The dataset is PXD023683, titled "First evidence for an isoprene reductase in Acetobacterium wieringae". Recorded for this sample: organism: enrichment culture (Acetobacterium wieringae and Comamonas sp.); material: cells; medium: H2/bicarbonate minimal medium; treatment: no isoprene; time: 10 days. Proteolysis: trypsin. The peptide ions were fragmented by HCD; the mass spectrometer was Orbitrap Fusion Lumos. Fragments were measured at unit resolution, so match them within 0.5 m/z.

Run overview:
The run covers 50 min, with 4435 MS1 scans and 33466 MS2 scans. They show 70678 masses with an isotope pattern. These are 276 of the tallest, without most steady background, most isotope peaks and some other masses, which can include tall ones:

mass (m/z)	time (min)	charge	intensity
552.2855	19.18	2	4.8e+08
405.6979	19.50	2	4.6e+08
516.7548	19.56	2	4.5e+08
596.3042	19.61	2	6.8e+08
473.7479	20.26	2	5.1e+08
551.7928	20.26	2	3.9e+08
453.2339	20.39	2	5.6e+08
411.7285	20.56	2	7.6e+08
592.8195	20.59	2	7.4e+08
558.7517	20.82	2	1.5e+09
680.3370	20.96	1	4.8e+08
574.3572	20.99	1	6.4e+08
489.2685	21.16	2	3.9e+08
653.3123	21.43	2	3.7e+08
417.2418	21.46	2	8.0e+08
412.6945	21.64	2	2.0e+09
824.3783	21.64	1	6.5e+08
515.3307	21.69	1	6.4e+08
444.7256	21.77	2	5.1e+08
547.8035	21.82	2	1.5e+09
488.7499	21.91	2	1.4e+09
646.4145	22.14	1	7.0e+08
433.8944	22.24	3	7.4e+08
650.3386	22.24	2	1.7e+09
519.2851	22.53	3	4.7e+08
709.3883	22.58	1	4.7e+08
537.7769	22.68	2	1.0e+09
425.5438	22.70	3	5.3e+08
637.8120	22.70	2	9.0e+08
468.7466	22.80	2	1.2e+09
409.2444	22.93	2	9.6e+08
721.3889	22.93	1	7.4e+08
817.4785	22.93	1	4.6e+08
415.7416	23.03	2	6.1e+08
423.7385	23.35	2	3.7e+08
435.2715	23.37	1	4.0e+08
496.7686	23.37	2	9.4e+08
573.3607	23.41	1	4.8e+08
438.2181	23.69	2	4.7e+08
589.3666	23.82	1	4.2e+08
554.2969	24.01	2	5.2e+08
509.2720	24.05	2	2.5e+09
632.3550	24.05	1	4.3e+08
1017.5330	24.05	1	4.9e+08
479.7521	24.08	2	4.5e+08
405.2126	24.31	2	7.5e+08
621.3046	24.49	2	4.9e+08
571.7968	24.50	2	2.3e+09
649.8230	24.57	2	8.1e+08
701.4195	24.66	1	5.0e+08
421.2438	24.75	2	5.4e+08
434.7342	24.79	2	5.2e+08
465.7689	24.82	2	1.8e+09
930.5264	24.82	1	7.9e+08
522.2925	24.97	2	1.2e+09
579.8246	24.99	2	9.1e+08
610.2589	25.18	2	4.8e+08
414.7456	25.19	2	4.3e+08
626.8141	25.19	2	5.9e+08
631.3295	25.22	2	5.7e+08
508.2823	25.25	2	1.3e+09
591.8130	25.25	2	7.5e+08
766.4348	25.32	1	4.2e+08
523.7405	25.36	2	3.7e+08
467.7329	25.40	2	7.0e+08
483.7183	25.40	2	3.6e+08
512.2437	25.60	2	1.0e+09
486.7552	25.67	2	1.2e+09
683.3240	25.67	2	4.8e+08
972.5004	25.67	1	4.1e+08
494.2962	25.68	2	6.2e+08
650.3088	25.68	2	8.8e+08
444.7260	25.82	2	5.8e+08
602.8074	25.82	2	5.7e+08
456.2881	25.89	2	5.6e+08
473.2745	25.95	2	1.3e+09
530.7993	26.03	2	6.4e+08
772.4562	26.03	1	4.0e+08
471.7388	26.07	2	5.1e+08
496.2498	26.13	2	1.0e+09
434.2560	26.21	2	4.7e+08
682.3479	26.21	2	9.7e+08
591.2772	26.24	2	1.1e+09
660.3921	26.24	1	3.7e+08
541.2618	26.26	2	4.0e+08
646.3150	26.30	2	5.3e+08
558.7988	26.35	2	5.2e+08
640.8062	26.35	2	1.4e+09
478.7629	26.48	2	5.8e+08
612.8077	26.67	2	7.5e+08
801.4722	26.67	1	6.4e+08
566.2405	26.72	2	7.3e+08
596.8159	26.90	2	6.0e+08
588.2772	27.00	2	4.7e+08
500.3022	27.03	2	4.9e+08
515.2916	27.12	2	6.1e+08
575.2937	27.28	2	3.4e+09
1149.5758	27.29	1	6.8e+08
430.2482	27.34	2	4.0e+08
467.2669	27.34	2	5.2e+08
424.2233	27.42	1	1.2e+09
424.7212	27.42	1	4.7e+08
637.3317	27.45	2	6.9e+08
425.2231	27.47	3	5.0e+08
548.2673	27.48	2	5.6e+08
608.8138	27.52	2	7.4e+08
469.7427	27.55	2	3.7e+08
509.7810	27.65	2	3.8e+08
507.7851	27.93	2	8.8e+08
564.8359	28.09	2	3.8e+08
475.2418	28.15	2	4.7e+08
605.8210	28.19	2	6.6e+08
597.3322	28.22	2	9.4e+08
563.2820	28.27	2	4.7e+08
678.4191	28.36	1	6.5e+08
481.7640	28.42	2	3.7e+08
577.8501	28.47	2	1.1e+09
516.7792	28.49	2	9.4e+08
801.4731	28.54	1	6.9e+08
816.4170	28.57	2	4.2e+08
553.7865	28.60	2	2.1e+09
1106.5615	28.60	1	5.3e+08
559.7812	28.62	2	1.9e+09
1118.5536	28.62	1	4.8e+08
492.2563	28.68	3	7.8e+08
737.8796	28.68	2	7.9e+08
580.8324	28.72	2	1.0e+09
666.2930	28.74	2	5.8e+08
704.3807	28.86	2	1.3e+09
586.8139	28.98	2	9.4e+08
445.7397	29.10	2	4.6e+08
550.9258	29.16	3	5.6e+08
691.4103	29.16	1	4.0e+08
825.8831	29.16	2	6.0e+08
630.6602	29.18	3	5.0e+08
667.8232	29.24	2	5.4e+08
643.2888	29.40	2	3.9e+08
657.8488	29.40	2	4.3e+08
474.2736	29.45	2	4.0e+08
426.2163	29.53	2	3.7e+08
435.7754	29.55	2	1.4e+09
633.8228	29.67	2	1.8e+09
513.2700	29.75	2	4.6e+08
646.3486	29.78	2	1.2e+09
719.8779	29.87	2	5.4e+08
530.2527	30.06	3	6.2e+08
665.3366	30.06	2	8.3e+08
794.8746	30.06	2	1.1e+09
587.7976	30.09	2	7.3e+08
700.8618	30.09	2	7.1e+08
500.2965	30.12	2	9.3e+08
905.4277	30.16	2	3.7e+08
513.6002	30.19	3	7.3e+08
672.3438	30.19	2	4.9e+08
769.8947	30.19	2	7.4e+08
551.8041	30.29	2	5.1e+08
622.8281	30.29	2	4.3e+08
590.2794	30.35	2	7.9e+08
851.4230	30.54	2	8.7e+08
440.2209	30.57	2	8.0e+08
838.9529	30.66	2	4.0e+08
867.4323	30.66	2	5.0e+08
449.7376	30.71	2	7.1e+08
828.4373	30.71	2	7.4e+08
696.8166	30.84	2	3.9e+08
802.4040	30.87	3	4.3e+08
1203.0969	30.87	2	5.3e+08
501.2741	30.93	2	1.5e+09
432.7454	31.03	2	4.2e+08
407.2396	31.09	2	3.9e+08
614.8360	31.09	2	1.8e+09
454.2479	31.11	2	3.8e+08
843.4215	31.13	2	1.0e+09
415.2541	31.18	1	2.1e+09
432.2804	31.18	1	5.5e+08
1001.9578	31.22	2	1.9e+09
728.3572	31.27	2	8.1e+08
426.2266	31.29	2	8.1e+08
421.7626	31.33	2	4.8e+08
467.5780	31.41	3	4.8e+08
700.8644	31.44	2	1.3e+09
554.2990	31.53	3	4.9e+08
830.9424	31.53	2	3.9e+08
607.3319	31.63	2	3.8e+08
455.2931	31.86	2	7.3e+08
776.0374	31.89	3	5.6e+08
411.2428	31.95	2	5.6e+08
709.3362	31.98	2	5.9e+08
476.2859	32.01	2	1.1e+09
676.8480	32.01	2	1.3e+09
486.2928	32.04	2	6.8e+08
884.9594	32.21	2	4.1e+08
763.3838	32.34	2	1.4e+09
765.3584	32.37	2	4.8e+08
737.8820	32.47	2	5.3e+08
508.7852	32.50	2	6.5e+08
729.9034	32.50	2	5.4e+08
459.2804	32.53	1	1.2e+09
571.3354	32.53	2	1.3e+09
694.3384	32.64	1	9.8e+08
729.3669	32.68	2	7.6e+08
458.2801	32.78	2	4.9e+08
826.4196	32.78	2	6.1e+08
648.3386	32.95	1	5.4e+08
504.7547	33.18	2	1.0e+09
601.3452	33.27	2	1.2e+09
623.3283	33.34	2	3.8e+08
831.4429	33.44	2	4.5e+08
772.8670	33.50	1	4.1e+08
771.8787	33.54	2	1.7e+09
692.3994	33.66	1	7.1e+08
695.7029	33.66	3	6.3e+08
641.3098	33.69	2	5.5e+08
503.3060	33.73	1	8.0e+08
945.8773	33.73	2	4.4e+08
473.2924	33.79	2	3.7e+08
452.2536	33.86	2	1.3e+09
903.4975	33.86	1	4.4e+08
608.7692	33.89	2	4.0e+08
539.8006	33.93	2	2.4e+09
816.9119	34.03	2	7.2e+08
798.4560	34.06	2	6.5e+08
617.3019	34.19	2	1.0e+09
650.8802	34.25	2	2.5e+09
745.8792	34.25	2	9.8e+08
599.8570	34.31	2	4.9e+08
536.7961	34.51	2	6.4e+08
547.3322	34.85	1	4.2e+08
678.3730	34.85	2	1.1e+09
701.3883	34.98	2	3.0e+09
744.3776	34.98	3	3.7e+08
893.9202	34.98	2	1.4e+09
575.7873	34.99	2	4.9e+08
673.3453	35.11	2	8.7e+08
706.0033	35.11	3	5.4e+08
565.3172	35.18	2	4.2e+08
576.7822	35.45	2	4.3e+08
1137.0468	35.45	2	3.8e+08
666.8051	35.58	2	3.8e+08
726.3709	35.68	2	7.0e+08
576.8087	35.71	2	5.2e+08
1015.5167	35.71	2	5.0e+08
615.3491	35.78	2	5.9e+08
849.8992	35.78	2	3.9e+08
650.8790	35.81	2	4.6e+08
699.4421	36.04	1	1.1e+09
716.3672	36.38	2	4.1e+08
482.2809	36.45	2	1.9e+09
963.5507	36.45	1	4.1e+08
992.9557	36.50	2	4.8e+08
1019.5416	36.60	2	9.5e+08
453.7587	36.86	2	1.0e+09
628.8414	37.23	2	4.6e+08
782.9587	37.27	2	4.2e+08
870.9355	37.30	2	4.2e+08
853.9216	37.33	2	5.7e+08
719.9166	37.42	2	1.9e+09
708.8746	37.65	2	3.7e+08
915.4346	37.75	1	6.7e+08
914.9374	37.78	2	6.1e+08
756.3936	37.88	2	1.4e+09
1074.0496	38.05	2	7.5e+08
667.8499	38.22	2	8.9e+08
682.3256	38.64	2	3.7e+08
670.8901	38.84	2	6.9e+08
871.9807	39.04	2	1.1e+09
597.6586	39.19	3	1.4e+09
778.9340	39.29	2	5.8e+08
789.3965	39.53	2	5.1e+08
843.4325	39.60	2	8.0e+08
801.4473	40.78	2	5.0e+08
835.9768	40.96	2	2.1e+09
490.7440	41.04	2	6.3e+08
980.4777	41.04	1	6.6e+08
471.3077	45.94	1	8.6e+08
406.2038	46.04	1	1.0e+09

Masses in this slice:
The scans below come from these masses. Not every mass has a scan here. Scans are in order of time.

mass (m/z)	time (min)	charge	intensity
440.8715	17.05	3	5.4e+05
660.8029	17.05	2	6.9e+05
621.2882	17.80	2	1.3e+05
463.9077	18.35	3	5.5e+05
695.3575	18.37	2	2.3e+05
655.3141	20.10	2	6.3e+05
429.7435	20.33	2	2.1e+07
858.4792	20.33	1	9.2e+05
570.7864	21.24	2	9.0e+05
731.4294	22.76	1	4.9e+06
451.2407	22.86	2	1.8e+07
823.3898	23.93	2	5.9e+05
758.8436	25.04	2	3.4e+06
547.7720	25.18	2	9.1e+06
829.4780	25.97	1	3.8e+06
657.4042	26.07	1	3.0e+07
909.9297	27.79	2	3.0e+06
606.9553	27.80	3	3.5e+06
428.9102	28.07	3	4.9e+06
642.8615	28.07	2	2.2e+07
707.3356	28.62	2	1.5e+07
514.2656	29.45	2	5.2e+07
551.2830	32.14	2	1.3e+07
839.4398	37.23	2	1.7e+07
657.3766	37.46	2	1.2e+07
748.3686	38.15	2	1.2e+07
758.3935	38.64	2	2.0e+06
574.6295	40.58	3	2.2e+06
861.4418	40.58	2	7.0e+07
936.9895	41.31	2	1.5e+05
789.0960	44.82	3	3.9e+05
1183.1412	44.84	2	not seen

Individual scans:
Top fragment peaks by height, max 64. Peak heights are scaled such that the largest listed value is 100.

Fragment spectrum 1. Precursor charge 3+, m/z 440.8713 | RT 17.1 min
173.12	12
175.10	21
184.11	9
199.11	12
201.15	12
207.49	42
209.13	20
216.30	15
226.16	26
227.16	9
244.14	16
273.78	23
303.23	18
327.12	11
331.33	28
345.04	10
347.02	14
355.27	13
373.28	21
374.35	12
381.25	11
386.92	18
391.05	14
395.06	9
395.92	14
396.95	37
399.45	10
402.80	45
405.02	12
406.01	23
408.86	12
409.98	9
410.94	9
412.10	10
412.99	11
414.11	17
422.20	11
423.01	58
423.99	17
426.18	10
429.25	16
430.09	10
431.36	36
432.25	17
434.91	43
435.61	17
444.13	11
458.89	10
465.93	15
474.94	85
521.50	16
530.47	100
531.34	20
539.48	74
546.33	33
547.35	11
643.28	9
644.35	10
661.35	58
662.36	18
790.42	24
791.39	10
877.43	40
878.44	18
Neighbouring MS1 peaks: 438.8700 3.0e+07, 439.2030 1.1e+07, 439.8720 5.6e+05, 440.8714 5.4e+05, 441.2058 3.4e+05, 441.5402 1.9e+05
Best hit: DKEASEDDQKR
Estimated probability: 99%
Explained peaks: y8²⁺ at 474.94; y9²⁺ at 539.48; y5 at 661.35; y10³⁺ at 402.80; precursor-H2O³⁺ at 434.91; y7 at 877.43; y3 at 431.36; y4 at 546.33; y5²⁺ at 331.33; b2-H2O at 226.16; y6 at 790.42; y4²⁺ at 273.78; y1 at 175.10; b3 at 373.28; y7 M+1 at 878.44; y5 M+1 at 662.36; y2 at 303.23; b2 at 244.14; y6²⁺ at 395.92; y4 M+1 at 547.35; y6 M+1 at 791.39; b4-H2O at 426.18

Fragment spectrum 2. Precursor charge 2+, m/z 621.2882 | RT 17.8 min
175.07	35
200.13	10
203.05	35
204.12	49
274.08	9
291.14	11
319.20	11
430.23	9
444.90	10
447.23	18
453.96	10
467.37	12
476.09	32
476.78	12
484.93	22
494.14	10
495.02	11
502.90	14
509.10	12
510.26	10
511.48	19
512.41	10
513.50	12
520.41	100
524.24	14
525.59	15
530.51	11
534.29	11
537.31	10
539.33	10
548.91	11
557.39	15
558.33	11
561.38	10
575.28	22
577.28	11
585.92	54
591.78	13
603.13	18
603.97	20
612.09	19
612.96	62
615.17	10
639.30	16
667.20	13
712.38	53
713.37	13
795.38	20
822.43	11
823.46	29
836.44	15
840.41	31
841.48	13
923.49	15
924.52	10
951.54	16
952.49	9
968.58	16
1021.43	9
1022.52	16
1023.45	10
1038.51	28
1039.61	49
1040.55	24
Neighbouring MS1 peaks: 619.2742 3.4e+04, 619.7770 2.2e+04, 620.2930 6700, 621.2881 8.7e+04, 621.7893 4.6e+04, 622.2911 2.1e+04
Best hit: AMAQQHQQDGK
Estimated probability: 99%
Explained peaks: y9²⁺ at 520.41; y10²⁺ at 585.92; y6 at 712.38; y9 at 1039.61; y2 at 204.12; b2 at 203.05; a2 at 175.07; y7 at 840.41; b9 at 1038.51; y9 M+1 at 1040.55; y8²⁺ at 484.93; y5 at 575.28; b7 at 795.38; y4 at 447.23; y8 at 968.58; y9-NH3 at 1022.52; b8 at 923.49; y6 M+1 at 713.37; y7 M+1 at 841.48; y3 at 319.20; y7-H2O at 822.43; y9-NH3 M+1 at 1023.45; b8 M+1 at 924.52; b9-NH3 at 1021.43; y4-NH3 at 430.23; b3 at 274.08

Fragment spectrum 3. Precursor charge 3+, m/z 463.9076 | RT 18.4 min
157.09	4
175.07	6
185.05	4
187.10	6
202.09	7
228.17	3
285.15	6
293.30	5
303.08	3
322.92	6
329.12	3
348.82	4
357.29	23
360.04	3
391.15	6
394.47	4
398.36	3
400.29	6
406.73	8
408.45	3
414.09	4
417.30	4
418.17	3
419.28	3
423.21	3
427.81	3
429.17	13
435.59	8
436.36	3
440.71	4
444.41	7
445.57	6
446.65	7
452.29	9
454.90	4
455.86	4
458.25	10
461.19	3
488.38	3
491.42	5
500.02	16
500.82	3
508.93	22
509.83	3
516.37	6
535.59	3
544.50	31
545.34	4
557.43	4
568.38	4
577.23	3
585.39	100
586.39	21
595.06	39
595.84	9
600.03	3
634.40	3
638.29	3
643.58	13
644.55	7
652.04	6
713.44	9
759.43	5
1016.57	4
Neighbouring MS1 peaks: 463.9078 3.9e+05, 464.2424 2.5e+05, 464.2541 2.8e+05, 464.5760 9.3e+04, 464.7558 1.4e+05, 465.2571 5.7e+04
Best hit: SNTAEQDKVNKR
Estimated probability: 99%
Explained peaks: y10²⁺ at 595.06; y9²⁺ or b10²⁺ at 544.50; b4-NH3 or y9-H2O³⁺ at 357.29; y8²⁺ at 508.93; y8-H2O²⁺ at 500.02; precursor-H2O³⁺ at 458.25; b2 at 202.09; y7²⁺ at 444.41; y4 at 516.37; y1 at 175.07; y11²⁺ at 652.04; y6 at 759.43; y3 at 417.30; b2-NH3 at 185.05; y8 at 1016.57

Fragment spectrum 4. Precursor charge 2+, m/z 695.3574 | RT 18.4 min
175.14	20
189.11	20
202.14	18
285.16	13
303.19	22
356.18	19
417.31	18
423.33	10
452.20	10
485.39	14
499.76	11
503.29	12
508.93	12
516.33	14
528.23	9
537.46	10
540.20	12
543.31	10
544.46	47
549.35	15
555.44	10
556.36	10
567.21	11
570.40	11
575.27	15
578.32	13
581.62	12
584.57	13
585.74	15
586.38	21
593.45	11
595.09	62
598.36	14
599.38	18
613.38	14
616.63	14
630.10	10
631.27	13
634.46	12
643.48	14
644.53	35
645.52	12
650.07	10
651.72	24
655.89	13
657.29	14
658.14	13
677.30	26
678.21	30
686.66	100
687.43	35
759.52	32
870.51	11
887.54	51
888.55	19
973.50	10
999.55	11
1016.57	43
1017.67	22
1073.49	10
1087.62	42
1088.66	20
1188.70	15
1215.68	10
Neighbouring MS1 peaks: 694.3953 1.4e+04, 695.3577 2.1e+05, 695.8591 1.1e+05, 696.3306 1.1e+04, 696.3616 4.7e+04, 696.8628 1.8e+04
Same neutral mass as scan 3, at another charge and at about the same time. Shared peaks include that scan's b2, y1, y3, y4, y6, y8, y8²⁺ and y10²⁺.
Best hit: SNTAEQDKVNKR
Estimated probability: 99%
Explained peaks: precursor-H2O²⁺ at 686.66; y10²⁺ at 595.09; y7 at 887.54; y9²⁺ or b10²⁺ at 544.46; y8 at 1016.57; y9 at 1087.62; y5 at 644.53; y6 at 759.52; y8 M+1 at 1017.67; b3 or y2 at 303.19; y1 at 175.14; y9 M+1 at 1088.66; b4-H2O at 356.18; y7 M+1 at 888.55; b2 at 202.14; y3 at 417.31; y10 at 1188.70; y4 at 516.33; b6-H2O at 613.38; b3-H2O at 285.16; b6 at 631.27; y5 M+1 at 645.52; y8²⁺ at 508.93; b5 at 503.29; y8-NH3 at 999.55; y7-NH3 at 870.51; b11 at 1215.68; b9 at 973.50

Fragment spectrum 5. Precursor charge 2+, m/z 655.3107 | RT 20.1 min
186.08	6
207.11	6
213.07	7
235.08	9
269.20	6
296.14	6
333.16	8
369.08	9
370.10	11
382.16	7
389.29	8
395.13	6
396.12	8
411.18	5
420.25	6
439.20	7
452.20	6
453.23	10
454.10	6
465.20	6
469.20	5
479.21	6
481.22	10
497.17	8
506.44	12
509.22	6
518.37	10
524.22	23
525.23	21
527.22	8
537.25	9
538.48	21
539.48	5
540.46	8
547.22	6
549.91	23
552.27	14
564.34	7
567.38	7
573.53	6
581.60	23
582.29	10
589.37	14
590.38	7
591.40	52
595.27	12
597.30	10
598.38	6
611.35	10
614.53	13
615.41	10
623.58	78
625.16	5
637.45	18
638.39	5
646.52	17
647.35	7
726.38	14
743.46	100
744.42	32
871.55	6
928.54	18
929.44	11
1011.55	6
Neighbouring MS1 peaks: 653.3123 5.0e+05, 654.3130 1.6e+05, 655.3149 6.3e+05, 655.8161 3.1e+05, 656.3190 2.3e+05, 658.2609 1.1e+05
Best hit: FSM(ox)GKPQENQK
Estimated probability: 99%
Explained peaks: y6 at 743.46; y6 M+1 at 744.42; y9²⁺ at 538.48; y8 at 928.54; y6-NH3 at 726.38; y8 M+1 at 929.44; y4 at 518.37; b2 at 235.08; y3 at 389.29; b5 at 567.38; b3 at 382.16; b4 at 439.20; y7 at 871.55; a2 at 207.11; a4 at 411.18

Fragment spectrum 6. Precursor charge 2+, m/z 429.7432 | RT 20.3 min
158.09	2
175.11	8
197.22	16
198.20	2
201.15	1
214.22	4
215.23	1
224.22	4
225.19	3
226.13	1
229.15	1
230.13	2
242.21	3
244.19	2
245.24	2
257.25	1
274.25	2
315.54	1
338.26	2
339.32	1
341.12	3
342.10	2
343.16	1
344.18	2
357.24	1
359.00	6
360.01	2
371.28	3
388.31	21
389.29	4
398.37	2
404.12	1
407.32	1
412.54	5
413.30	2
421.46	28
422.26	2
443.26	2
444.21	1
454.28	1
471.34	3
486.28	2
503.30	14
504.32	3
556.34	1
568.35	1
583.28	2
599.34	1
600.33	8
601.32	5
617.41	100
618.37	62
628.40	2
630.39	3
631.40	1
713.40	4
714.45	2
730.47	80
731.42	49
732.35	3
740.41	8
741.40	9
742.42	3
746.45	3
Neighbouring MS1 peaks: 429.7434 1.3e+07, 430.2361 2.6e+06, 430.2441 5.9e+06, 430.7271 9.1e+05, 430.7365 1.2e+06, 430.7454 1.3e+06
Best hit: KINDNVR
Estimated probability: 99%
Explained peaks: y5 at 617.41; y6 at 730.47; y6 M+1 at 731.42; y3 at 388.31; y4 at 503.30; y1 at 175.11; y5-NH3 at 600.33; a2 at 214.22; y6-NH3 at 713.40; y3 M+1 at 389.29; b2-H2O at 224.22; b2 at 242.21; y3-NH3 at 371.28; y4 M+1 at 504.32; b4 at 471.34; y6-NH3 M+1 at 714.45

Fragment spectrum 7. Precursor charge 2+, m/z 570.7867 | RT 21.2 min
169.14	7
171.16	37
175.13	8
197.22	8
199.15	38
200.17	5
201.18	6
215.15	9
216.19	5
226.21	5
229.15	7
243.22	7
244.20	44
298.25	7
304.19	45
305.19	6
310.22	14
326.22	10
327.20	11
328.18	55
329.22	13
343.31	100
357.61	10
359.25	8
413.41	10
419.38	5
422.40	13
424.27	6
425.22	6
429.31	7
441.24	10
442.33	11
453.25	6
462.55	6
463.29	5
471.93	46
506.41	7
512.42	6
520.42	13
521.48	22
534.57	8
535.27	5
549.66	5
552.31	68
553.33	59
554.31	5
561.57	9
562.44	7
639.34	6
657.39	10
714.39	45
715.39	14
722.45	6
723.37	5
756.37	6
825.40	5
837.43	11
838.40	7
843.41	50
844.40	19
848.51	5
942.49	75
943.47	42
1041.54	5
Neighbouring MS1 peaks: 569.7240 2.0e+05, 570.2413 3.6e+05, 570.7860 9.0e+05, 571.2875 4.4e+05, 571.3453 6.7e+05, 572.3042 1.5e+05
Best hit: VVVEGHTDER
Estimated probability: 99%
Explained peaks: y8 at 942.49; y7 at 843.41; y8²⁺ at 471.93; y2 at 304.19; y6 at 714.39; y8 M+1 at 943.47; b2 at 199.15; a2 at 171.16; y9²⁺ at 521.48; y7 M+1 at 844.40; y6 M+1 at 715.39; y7²⁺ at 422.40; y4 at 520.42; b8 at 837.43; y5 at 657.39; y6²⁺ at 357.61; y7-H2O²⁺ at 413.41; y1 at 175.13; b3 at 298.25; b8 M+1 at 838.40; y5-H2O at 639.34; b7 at 722.45; y7-H2O at 825.40; y9 at 1041.54

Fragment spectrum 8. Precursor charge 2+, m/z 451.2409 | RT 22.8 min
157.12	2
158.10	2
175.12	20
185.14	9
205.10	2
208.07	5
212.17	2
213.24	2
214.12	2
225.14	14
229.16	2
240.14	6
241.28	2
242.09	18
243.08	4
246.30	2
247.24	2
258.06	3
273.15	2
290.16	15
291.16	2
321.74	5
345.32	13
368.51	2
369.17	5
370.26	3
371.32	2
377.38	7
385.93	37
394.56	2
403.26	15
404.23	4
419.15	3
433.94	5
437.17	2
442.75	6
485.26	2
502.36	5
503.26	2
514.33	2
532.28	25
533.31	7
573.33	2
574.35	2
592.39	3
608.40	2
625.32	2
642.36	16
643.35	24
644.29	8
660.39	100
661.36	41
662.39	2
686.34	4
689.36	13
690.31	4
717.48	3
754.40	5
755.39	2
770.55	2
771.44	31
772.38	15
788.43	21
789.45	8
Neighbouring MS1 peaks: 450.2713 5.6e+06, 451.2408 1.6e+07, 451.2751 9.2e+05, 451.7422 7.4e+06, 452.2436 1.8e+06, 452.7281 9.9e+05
Best hit: unknown

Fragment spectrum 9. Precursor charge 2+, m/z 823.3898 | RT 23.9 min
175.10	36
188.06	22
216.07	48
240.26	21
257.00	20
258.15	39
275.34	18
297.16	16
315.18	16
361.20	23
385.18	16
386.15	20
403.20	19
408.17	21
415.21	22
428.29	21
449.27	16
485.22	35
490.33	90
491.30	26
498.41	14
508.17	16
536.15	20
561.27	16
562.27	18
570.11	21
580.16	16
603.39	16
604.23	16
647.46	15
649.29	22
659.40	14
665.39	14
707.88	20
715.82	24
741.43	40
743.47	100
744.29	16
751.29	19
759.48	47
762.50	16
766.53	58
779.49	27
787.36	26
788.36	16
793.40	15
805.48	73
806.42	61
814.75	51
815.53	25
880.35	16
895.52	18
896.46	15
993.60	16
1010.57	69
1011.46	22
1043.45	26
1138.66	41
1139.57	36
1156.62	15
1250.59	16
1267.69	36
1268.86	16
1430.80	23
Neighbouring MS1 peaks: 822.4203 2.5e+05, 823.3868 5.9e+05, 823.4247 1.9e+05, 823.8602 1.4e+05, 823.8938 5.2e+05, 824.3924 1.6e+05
Best hit: NTYEKDEYISQQK
Estimated probability: 99%
Explained peaks: y4 at 490.33; y8 at 1010.57; y6 at 766.53; precursor-H2O²⁺ at 814.75; b2 at 216.07; y9 at 1138.66; y9 M+1 at 1139.57; y10 at 1267.69; b8 at 1043.45; y11²⁺ at 715.82; b3-H2O at 361.20; y11 at 1430.80; a2 at 188.06; y8 M+1 at 1011.46; y3 at 403.20; b6 at 751.29; y2 at 275.34; y7 at 895.52; b4 at 508.17; b7 at 880.35; y10 M+1 at 1268.86; y5 at 603.39; b9 at 1156.62

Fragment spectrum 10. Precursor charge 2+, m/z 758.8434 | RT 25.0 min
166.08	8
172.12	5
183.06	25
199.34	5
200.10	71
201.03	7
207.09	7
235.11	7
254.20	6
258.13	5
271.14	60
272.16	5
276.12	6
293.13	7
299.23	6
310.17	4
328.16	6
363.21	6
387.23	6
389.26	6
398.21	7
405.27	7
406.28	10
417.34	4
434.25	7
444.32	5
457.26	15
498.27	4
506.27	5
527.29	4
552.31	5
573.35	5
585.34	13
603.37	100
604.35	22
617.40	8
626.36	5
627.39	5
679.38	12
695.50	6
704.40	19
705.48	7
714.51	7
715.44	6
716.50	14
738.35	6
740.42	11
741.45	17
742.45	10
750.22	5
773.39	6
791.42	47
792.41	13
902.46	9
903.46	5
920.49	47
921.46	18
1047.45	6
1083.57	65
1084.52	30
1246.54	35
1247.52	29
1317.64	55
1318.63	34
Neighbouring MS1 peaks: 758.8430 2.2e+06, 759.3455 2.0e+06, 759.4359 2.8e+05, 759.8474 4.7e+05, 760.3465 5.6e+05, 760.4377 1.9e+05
Best hit: AQAYYESTPTEEK
Estimated probability: 99%
Explained peaks: y5 at 603.37; b2 at 200.10; y9 at 1083.57; b3 at 271.14; y11 at 1317.64; y8 at 920.49; y7 at 791.42; y10 at 1246.54; y11 M+1 at 1318.63; y9 M+1 at 1084.52; y10 M+1 at 1247.52; b2-NH3 at 183.06; y5 M+1 at 604.35; y6 at 704.40; y8 M+1 at 921.46; y7 M+1 at 792.41; y5-H2O at 585.34; a4 at 406.28; y8-H2O at 902.46; b4 at 434.25; y3 at 405.27; y6 M+1 at 705.48; y2 at 276.12; y7-H2O at 773.39; b3-NH3 at 254.20; y4 at 506.27; a2 at 172.12; y2-H2O at 258.13; b4-NH3 at 417.34

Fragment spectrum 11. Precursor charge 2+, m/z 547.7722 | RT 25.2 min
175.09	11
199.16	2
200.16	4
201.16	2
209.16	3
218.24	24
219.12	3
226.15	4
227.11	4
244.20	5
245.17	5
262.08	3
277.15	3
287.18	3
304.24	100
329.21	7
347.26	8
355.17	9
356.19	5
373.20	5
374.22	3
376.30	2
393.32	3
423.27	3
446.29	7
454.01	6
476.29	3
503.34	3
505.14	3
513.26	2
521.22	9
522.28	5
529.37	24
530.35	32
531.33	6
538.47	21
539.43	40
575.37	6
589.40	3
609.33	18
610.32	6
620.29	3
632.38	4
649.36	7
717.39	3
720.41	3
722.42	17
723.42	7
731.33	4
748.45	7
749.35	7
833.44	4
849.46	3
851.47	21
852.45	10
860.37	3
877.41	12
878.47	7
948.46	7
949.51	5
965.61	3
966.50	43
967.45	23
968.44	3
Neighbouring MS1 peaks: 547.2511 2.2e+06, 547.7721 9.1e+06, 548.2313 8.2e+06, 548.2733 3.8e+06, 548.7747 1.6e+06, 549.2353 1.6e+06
Best hit: KDEFEVEAK
Estimated probability: 99%
Explained peaks: y8 at 966.50; y2 at 218.24; y8 M+1 at 967.45; y7 at 851.47; y6 at 722.42; b7 at 877.41; y7 M+1 at 852.45; b3-H2O at 355.17; y3 at 347.26; b5 at 649.36; b6 at 748.45; y4 at 446.29; y3-H2O at 329.21; b7 M+1 at 878.47; y6 M+1 at 723.42; y5 at 575.37; b2 at 244.20; b3 at 373.20; y7-H2O at 833.44; b2-H2O at 226.15; b6-NH3 at 731.33; y2-H2O at 200.16; b5-NH3 at 632.38; a7 at 849.46; b4-NH3 at 503.34; a6 at 720.41; b7-NH3 at 860.37

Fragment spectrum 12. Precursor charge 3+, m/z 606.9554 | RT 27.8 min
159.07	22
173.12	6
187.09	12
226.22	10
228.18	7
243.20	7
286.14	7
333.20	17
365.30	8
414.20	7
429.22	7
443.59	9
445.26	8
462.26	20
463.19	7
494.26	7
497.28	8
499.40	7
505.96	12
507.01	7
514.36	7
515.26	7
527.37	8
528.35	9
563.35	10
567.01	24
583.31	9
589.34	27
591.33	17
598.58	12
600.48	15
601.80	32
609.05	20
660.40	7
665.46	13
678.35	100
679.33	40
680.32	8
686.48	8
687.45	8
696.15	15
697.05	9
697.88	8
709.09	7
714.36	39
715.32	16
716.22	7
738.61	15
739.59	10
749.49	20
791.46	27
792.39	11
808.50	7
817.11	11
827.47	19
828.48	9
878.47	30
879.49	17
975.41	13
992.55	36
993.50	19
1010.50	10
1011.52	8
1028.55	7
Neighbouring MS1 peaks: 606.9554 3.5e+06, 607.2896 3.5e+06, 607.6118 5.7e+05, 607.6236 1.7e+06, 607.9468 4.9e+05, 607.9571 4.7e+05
Best hit: DANKPGMINSISEEGEK
Estimated probability: 99%
Explained peaks: y6 at 678.35; b7 at 714.36; y9 at 992.55; y8 at 878.47; y7 at 791.46; a2 at 159.07; y4 at 462.26; b8 at 827.47; y9 M+1 at 993.50; y3 at 333.20; y5 at 591.33; y8 M+1 at 879.49; b7 M+1 at 715.32; y13²⁺ at 696.15; b2 at 187.09; b10-H2O²⁺ at 505.96; y15²⁺ at 817.11; y7 M+1 at 792.39; b10-H2O at 1010.50; b6 at 583.31; b8 M+1 at 828.48; b10-H2O M+1 at 1011.52; a7 at 686.48; y4-NH3 at 445.26; y6-H2O at 660.40; b8²⁺ at 414.20; b10 at 1028.55; y4 M+1 at 463.19; b4 at 429.22

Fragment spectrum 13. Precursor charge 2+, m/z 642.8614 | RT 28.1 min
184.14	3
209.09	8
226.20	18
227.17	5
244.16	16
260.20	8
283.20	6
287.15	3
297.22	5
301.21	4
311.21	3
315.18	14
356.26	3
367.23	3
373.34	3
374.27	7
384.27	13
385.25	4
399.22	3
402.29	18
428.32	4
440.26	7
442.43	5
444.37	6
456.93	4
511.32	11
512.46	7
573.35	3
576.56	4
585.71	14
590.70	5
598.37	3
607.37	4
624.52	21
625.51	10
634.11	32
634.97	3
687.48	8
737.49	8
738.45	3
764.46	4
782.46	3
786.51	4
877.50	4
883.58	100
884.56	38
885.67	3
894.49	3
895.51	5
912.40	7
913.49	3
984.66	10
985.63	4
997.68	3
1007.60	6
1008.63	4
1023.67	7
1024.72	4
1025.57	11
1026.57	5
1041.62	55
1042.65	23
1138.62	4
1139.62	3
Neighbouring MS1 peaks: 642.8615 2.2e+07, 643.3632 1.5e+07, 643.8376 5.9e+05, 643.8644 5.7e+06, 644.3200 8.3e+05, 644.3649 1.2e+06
Best hit: DKGTPVNEALIK
Estimated probability: 99%
Explained peaks: y8 at 883.58; y10 at 1041.62; y8 M+1 at 884.56; precursor-H2O²⁺ at 634.11; y10 M+1 at 1042.65; b2-H2O at 226.20; b4 at 402.29; b2 at 244.16; y11²⁺ at 585.71; b4-H2O at 384.27; b10 at 1025.57; y9 at 984.66; y6 at 687.48; y2 at 260.20; y10-H2O at 1023.67; b9 at 912.40; a4 at 374.27; y4 at 444.37; b3-H2O at 283.20; b10-H2O at 1007.60; y8²⁺ at 442.43; b10 M+1 at 1026.57; b9-NH3 at 895.51; b11 at 1138.62; y7 at 786.51; y10-H2O M+1 at 1024.72; b3 at 301.21; y9 M+1 at 985.63; y3 at 373.34; y3-NH3 at 356.26; y5 at 573.35; b9 M+1 at 913.49; b6 at 598.37; b9-H2O at 894.49; b11 M+1 at 1139.62

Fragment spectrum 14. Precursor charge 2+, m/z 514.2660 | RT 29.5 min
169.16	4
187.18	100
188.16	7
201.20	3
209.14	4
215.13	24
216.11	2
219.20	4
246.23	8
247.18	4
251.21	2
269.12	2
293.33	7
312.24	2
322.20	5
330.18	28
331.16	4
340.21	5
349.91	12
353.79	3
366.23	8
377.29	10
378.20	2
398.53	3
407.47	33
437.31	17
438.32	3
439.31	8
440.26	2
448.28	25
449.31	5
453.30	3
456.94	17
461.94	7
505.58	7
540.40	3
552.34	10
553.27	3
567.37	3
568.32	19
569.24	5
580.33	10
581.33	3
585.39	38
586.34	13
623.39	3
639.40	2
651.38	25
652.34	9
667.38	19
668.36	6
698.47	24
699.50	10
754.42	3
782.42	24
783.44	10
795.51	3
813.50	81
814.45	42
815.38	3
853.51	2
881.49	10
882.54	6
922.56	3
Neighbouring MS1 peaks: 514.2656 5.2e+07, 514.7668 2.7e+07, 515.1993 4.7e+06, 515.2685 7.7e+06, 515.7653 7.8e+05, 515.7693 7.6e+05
Best hit: DVDLHAMVK
Estimated probability: 99%
Explained peaks: a2 at 187.18; y7 at 813.50; y7 M+1 at 814.45; y5 at 585.39; y7²⁺ at 407.47; b3 at 330.18; y4 at 448.28; b6 at 651.38; b2 at 215.13; y6 at 698.47; b7 at 782.42; y5-NH3 at 568.32; y8²⁺ at 456.94; y5 M+1 at 586.34; y6²⁺ at 349.91; b5 at 580.33; y6 M+1 at 699.50; y3 at 377.29; a5 at 552.34; b8 at 881.49; b7 M+1 at 783.44; b6 M+1 at 652.34; y2 at 246.23; y5²⁺ at 293.33; b8 M+1 at 882.54; y4 M+1 at 449.31; y5-NH3 M+1 at 569.24; a7 at 754.42; b5 M+1 at 581.33; y7-H2O at 795.51; y5-H2O at 567.37; a6 at 623.39; y3 M+1 at 378.20; b3-H2O at 312.24; a8 at 853.51

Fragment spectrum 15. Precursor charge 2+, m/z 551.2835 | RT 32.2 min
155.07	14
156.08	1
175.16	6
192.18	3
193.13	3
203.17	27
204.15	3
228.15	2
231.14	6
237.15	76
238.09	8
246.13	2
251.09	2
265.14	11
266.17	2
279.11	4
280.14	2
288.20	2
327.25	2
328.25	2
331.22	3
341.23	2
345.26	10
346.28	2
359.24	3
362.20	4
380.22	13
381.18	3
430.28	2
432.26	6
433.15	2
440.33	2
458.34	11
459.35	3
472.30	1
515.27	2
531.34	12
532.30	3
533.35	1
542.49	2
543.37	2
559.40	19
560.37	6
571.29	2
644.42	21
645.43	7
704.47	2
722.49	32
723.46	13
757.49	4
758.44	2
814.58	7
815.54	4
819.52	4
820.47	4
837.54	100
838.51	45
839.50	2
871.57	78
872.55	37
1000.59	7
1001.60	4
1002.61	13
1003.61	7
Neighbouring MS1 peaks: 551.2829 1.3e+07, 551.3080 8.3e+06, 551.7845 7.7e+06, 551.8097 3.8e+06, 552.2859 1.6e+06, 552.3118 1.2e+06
Best hit: TYDYTIGLR
Estimated probability: 99%
Explained peaks: y7 at 837.54; a2 at 237.15; y7 M+1 at 838.51; y6 at 722.49; b5 at 644.42; y5 at 559.40; b3 at 380.22; y6 M+1 at 723.46; b2 at 265.14; y4 at 458.34; y3 at 345.26; b5 M+1 at 645.43; y8 at 1000.59; b7 at 814.58; y5 M+1 at 560.37; y1 at 175.16; b6 at 757.49; y8 M+1 at 1001.60; y7-NH3 at 820.47; y7-H2O at 819.52; b3-H2O at 362.20; b7 M+1 at 815.54; y4 M+1 at 459.35; b3 M+1 at 381.18; y2 at 288.20; y3-H2O at 327.25; y4-H2O at 440.33; b6 M+1 at 758.44; y6-H2O at 704.47

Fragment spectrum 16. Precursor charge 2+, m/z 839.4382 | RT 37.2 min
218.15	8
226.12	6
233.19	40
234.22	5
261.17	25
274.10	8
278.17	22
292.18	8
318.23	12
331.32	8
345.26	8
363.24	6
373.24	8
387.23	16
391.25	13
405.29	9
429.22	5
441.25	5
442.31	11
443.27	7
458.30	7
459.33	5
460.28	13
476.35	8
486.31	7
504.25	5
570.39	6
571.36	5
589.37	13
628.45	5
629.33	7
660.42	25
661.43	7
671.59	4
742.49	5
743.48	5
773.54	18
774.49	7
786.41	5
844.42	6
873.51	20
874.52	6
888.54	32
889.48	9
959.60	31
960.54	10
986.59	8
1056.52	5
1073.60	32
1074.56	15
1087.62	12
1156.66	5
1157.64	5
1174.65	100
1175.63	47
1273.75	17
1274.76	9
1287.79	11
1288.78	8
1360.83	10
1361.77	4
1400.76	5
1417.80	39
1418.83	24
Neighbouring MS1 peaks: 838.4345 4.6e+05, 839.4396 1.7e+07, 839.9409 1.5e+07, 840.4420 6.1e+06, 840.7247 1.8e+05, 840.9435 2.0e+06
Best hit: LFGSVTNADIAEELAK
Estimated probability: 99%
Explained peaks: y11 at 1174.65; y11 M+1 at 1175.63; a2 at 233.19; y14 at 1417.80; y10 at 1073.60; y8 at 888.54; y9 at 959.60; b2 at 261.17; y6 at 660.42; y14 M+1 at 1418.83; y7 at 773.54; y12 at 1273.75; b4-H2O at 387.23; y10 M+1 at 1074.56; y4 at 460.28; y5 at 589.37; b3 at 318.23; y4-H2O at 442.31; y13 at 1360.83; y9 M+1 at 960.54; b4 at 405.29; y8 M+1 at 889.48; y12 M+1 at 1274.76; y3 at 331.32; y2 at 218.15; a5 at 476.35; b5-H2O at 486.31; y7 M+1 at 774.49; y6 M+1 at 661.43; y11-NH3 at 1157.64; y14-NH3 at 1400.76; b5 at 504.25; y12-H2O²⁺ at 628.45; y10-NH3 at 1056.52; y11-H2O at 1156.66; y13 M+1 at 1361.77

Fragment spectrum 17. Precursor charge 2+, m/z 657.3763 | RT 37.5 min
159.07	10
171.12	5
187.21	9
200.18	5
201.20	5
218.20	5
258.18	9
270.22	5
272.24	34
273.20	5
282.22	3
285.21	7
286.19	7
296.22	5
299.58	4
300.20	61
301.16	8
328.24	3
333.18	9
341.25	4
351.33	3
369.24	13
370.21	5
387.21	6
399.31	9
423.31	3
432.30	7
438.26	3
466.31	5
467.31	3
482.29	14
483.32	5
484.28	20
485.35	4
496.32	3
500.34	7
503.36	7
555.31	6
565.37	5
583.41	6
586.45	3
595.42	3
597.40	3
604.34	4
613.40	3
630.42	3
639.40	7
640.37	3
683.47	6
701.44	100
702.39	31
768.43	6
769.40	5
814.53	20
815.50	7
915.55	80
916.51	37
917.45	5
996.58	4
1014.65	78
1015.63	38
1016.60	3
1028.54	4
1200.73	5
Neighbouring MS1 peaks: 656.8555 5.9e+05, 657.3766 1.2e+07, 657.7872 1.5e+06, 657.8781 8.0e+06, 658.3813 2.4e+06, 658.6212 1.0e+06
Best hit: IWVTLPTAVDAK
Estimated probability: 99%
Explained peaks: y7 at 701.44; y9 at 915.55; y10 at 1014.65; b2 at 300.20; y10 M+1 at 1015.63; y9 M+1 at 916.51; a2 at 272.24; y7 M+1 at 702.39; y8 at 814.53; b4-H2O at 482.29; imm W at 159.07; y3 at 333.18; b3 at 399.31; b4 at 500.34; y5 at 503.36; y8 M+1 at 815.50; y4 at 432.30; y7-H2O at 683.47; y2-NH3 at 201.20; y2-H2O at 200.18; y2 at 218.20; y11 at 1200.73; y10-H2O at 996.58; y6 at 604.34; b5-H2O at 595.42; y7²⁺ at 351.33; b2-H2O at 282.22; b5 at 613.40; y6-H2O at 586.45

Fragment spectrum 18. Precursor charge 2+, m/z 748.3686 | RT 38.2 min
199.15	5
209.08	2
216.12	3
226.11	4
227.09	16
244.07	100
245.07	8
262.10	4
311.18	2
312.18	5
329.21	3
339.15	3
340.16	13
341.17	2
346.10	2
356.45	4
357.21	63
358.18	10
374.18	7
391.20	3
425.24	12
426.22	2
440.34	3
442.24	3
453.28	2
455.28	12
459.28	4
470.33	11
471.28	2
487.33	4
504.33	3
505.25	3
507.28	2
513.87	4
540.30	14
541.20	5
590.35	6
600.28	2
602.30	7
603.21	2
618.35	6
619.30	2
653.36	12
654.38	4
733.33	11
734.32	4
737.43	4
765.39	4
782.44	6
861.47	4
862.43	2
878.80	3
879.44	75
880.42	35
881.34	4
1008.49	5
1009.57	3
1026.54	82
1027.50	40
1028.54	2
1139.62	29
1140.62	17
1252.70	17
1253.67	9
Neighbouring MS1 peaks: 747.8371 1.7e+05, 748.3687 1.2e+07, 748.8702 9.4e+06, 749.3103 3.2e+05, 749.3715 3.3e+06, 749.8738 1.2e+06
Best hit: DQLIFPEIDYDK
Estimated probability: 99%
Explained peaks: b2 at 244.07; y8 at 1026.54; y7 at 879.44; b3 at 357.21; y8 M+1 at 1027.50; y7 M+1 at 880.42; y9 at 1139.62; y10 at 1252.70; y9 M+1 at 1140.62; b2-NH3 at 227.09; y4 at 540.30; b3-NH3 at 340.16; y5 at 653.36; y3 at 425.24; b4 at 470.33; b3 M+1 at 358.18; y10 M+1 at 1253.67; y6 at 782.44; y8-H2O at 1008.49; y4 M+1 at 541.20; b2-H2O at 226.11; y5 M+1 at 654.38; y8²⁺ at 513.87; y6-NH3 at 765.39; y7-H2O at 861.47; y2 at 262.10; b3-H2O at 339.15; y7²⁺ at 440.34; a2 at 216.12; a3 at 329.21; a4 at 442.24; y3 M+1 at 426.22; b4 M+1 at 471.28; b4-NH3 at 453.28; b5-NH3 at 600.28

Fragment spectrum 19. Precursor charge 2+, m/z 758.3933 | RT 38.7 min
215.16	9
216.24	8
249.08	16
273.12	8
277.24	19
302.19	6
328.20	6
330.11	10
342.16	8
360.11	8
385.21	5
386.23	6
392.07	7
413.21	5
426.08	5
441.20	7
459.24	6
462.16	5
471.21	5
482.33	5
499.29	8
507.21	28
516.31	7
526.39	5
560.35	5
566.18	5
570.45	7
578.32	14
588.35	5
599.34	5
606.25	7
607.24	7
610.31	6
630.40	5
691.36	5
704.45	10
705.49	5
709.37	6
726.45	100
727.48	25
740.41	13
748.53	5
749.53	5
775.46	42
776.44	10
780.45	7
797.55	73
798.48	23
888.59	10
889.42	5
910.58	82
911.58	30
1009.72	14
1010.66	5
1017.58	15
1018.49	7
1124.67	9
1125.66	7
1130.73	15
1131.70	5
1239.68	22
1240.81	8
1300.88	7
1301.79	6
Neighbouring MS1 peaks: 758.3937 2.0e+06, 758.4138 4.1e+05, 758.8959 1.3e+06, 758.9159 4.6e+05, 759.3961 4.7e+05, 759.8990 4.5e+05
Best hit: FEDDVLAPLNNLR
Estimated probability: 99%
Explained peaks: y6 at 726.45; y8 at 910.58; y7 at 797.55; y8 M+1 at 911.58; b4 at 507.21; y6 M+1 at 727.48; y7 M+1 at 798.48; y11 at 1239.68; b2 at 277.24; a2 at 249.08; a5 at 578.32; y9 at 1009.72; y10 at 1124.67; y11 M+1 at 1240.81; y4-NH3 at 499.29; y10 M+1 at 1125.66; b5 at 606.25; y7-NH3 at 780.45; b3 at 392.07; y4 at 516.31; y6-NH3 at 709.37; b5-H2O at 588.35; y9 M+1 at 1010.66; a6 at 691.36; y3-NH3 at 385.21

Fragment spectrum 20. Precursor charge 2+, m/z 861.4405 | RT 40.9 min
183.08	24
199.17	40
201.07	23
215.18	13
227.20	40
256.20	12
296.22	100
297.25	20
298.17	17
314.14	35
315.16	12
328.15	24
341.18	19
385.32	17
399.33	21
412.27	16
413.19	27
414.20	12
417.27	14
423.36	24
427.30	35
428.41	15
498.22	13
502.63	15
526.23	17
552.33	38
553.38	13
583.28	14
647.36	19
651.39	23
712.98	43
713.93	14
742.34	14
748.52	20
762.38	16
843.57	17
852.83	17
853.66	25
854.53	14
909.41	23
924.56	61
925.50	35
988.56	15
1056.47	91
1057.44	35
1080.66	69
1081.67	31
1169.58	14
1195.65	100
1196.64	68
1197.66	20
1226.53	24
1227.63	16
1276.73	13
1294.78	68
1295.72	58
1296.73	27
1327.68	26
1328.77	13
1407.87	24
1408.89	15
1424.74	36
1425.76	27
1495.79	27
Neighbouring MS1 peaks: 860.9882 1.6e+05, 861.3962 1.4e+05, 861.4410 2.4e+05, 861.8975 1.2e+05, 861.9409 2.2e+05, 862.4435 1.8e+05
Best hit: IIAPTGIFFDDDIER
Estimated probability: 99%
Explained peaks: y8 at 1056.47; y12²⁺ at 712.98; a2 at 199.17; b2 at 227.20; y12 at 1424.74; y8 M+1 at 1057.44; y12 M+1 at 1425.76; y13 at 1495.79; y11 at 1327.68; y10 at 1226.53; y7 at 909.41; y3-H2O at 399.33; y13²⁺ at 748.52; y5 at 647.36; y6 at 762.38; y10 M+1 at 1227.63; y3 at 417.27; y9 at 1169.58; y11 M+1 at 1328.77; b6 at 553.38

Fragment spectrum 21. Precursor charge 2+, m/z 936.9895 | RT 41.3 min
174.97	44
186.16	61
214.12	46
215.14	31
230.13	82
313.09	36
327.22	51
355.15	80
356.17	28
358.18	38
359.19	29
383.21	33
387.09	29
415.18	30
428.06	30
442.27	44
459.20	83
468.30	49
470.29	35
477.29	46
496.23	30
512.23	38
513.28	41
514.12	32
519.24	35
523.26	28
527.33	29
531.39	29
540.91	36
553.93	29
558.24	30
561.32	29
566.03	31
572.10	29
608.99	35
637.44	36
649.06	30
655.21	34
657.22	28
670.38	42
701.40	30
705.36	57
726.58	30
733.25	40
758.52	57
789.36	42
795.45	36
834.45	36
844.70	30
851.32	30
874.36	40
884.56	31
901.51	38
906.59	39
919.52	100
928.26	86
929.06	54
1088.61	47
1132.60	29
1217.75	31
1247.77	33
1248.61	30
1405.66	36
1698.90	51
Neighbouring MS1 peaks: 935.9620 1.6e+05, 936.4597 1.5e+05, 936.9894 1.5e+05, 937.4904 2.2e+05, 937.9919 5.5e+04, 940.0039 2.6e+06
Best hit: NVLDALDAGAVEFVTKPN
Estimated probability: 99%
Explained peaks: precursor-H2O²⁺ at 928.26; y4 at 459.20; y2 at 230.13; a2 at 186.16; y6 at 705.36; b3 at 327.22; b2 at 214.12; b4 at 442.27; b5 at 513.28; y3 at 358.18; y7 at 834.45; y12 at 1247.77; b5-NH3 at 496.23; y12 M+1 at 1248.61; y5 at 558.24; b9-H2O at 851.32; y11 at 1132.60; y10²⁺ at 531.39

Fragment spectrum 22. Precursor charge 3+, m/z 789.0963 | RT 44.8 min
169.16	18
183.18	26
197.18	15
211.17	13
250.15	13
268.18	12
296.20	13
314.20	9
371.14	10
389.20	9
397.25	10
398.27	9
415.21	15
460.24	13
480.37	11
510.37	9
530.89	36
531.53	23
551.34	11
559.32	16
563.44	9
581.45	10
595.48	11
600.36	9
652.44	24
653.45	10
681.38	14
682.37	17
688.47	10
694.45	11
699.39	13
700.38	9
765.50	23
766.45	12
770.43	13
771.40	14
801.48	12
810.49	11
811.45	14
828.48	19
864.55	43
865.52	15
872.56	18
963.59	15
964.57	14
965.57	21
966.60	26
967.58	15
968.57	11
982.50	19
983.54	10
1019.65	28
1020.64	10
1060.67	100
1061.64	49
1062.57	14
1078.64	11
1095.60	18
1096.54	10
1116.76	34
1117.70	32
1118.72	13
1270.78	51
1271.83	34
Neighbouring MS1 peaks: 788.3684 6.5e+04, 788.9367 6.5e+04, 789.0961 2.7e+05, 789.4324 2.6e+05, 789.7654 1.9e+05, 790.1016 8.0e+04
Best hit: NAQTQGVEPGLPLPVVITAFADK
Estimated probability: 99%
Explained peaks: y10 at 1060.67; y12 at 1270.78; y10 M+1 at 1061.64; y8 at 864.55; y10²⁺ at 530.89; y12 M+1 at 1271.83; y6 at 652.44; y7 at 765.50; b10 at 982.50; b8 at 828.48; b11 at 1095.60; b2-NH3 at 169.16; b7-NH3 at 682.37; b4 at 415.21; y8 M+1 at 865.52; y9 at 963.59; b8-NH3 at 811.45; b7-H2O at 681.38; b3-H2O at 296.20; b7 at 699.39; y7 M+1 at 766.45; y5 at 551.34; y4 at 480.37; b8-H2O at 810.49; b11 M+1 at 1096.54; b10 M+1 at 983.54; b4-H2O at 397.25; b3 at 314.20; b6 at 600.36

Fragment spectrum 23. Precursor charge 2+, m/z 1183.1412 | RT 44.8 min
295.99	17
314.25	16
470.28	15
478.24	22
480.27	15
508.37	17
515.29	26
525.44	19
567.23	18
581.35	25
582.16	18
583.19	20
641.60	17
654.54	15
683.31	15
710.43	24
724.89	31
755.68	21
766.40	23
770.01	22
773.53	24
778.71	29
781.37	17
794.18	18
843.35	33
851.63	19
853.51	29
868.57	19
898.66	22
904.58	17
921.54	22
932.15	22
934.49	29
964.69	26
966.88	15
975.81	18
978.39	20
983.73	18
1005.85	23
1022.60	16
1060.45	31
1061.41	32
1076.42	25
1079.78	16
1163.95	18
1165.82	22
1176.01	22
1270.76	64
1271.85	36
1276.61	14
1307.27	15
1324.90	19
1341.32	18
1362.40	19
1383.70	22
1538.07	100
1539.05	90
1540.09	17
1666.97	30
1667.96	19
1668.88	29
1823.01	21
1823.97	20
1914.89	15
Same neutral mass as scan 22, in a different charge state and at about the same time. Recurring here: that scan's b3, y4, y10 and y12.
Best hit: NAQTQGVEPGLPLPVVITAFADK
Estimated probability: 75%
Explained peaks: y15 at 1538.07; y15 M+1 at 1539.05; y12 at 1270.76; y12 M+1 at 1271.85; y10 at 1060.45; y16 at 1666.97; a5 at 515.29; y13 at 1383.70; y18 at 1823.01; y18 M+1 at 1823.97; b6-NH3 at 583.19; y16 M+1 at 1667.96; b5-H2O at 525.44; b3-H2O at 295.99; b3 at 314.25; y4 at 480.27

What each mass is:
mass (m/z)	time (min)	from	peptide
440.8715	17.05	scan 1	DKEASEDDQKR
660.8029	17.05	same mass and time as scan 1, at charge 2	DKEASEDDQKR
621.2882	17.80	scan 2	AMAQQHQQDGK
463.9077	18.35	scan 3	SNTAEQDKVNKR
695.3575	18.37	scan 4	SNTAEQDKVNKR
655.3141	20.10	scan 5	FSM(ox)GKPQENQK
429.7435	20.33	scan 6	KINDNVR
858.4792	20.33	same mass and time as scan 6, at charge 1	KINDNVR
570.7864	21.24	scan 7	VVVEGHTDER
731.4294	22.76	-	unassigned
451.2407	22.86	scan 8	unassigned
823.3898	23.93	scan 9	NTYEKDEYISQQK
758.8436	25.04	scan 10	AQAYYESTPTEEK
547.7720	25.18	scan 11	KDEFEVEAK
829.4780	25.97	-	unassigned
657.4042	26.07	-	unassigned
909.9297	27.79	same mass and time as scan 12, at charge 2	DANKPGMINSISEEGEK
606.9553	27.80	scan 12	DANKPGMINSISEEGEK
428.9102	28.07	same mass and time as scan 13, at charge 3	DKGTPVNEALIK
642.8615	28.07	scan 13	DKGTPVNEALIK
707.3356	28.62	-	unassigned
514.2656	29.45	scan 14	DVDLHAMVK
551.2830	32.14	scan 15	TYDYTIGLR
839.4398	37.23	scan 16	LFGSVTNADIAEELAK
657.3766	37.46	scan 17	IWVTLPTAVDAK
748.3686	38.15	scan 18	DQLIFPEIDYDK
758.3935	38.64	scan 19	FEDDVLAPLNNLR
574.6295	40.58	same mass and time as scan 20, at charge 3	IIAPTGIFFDDDIER
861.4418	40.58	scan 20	IIAPTGIFFDDDIER
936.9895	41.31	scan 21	NVLDALDAGAVEFVTKPN
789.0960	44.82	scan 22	NAQTQGVEPGLPLPVVITAFADK
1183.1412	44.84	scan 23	NAQTQGVEPGLPLPVVITAFADK (uncertain)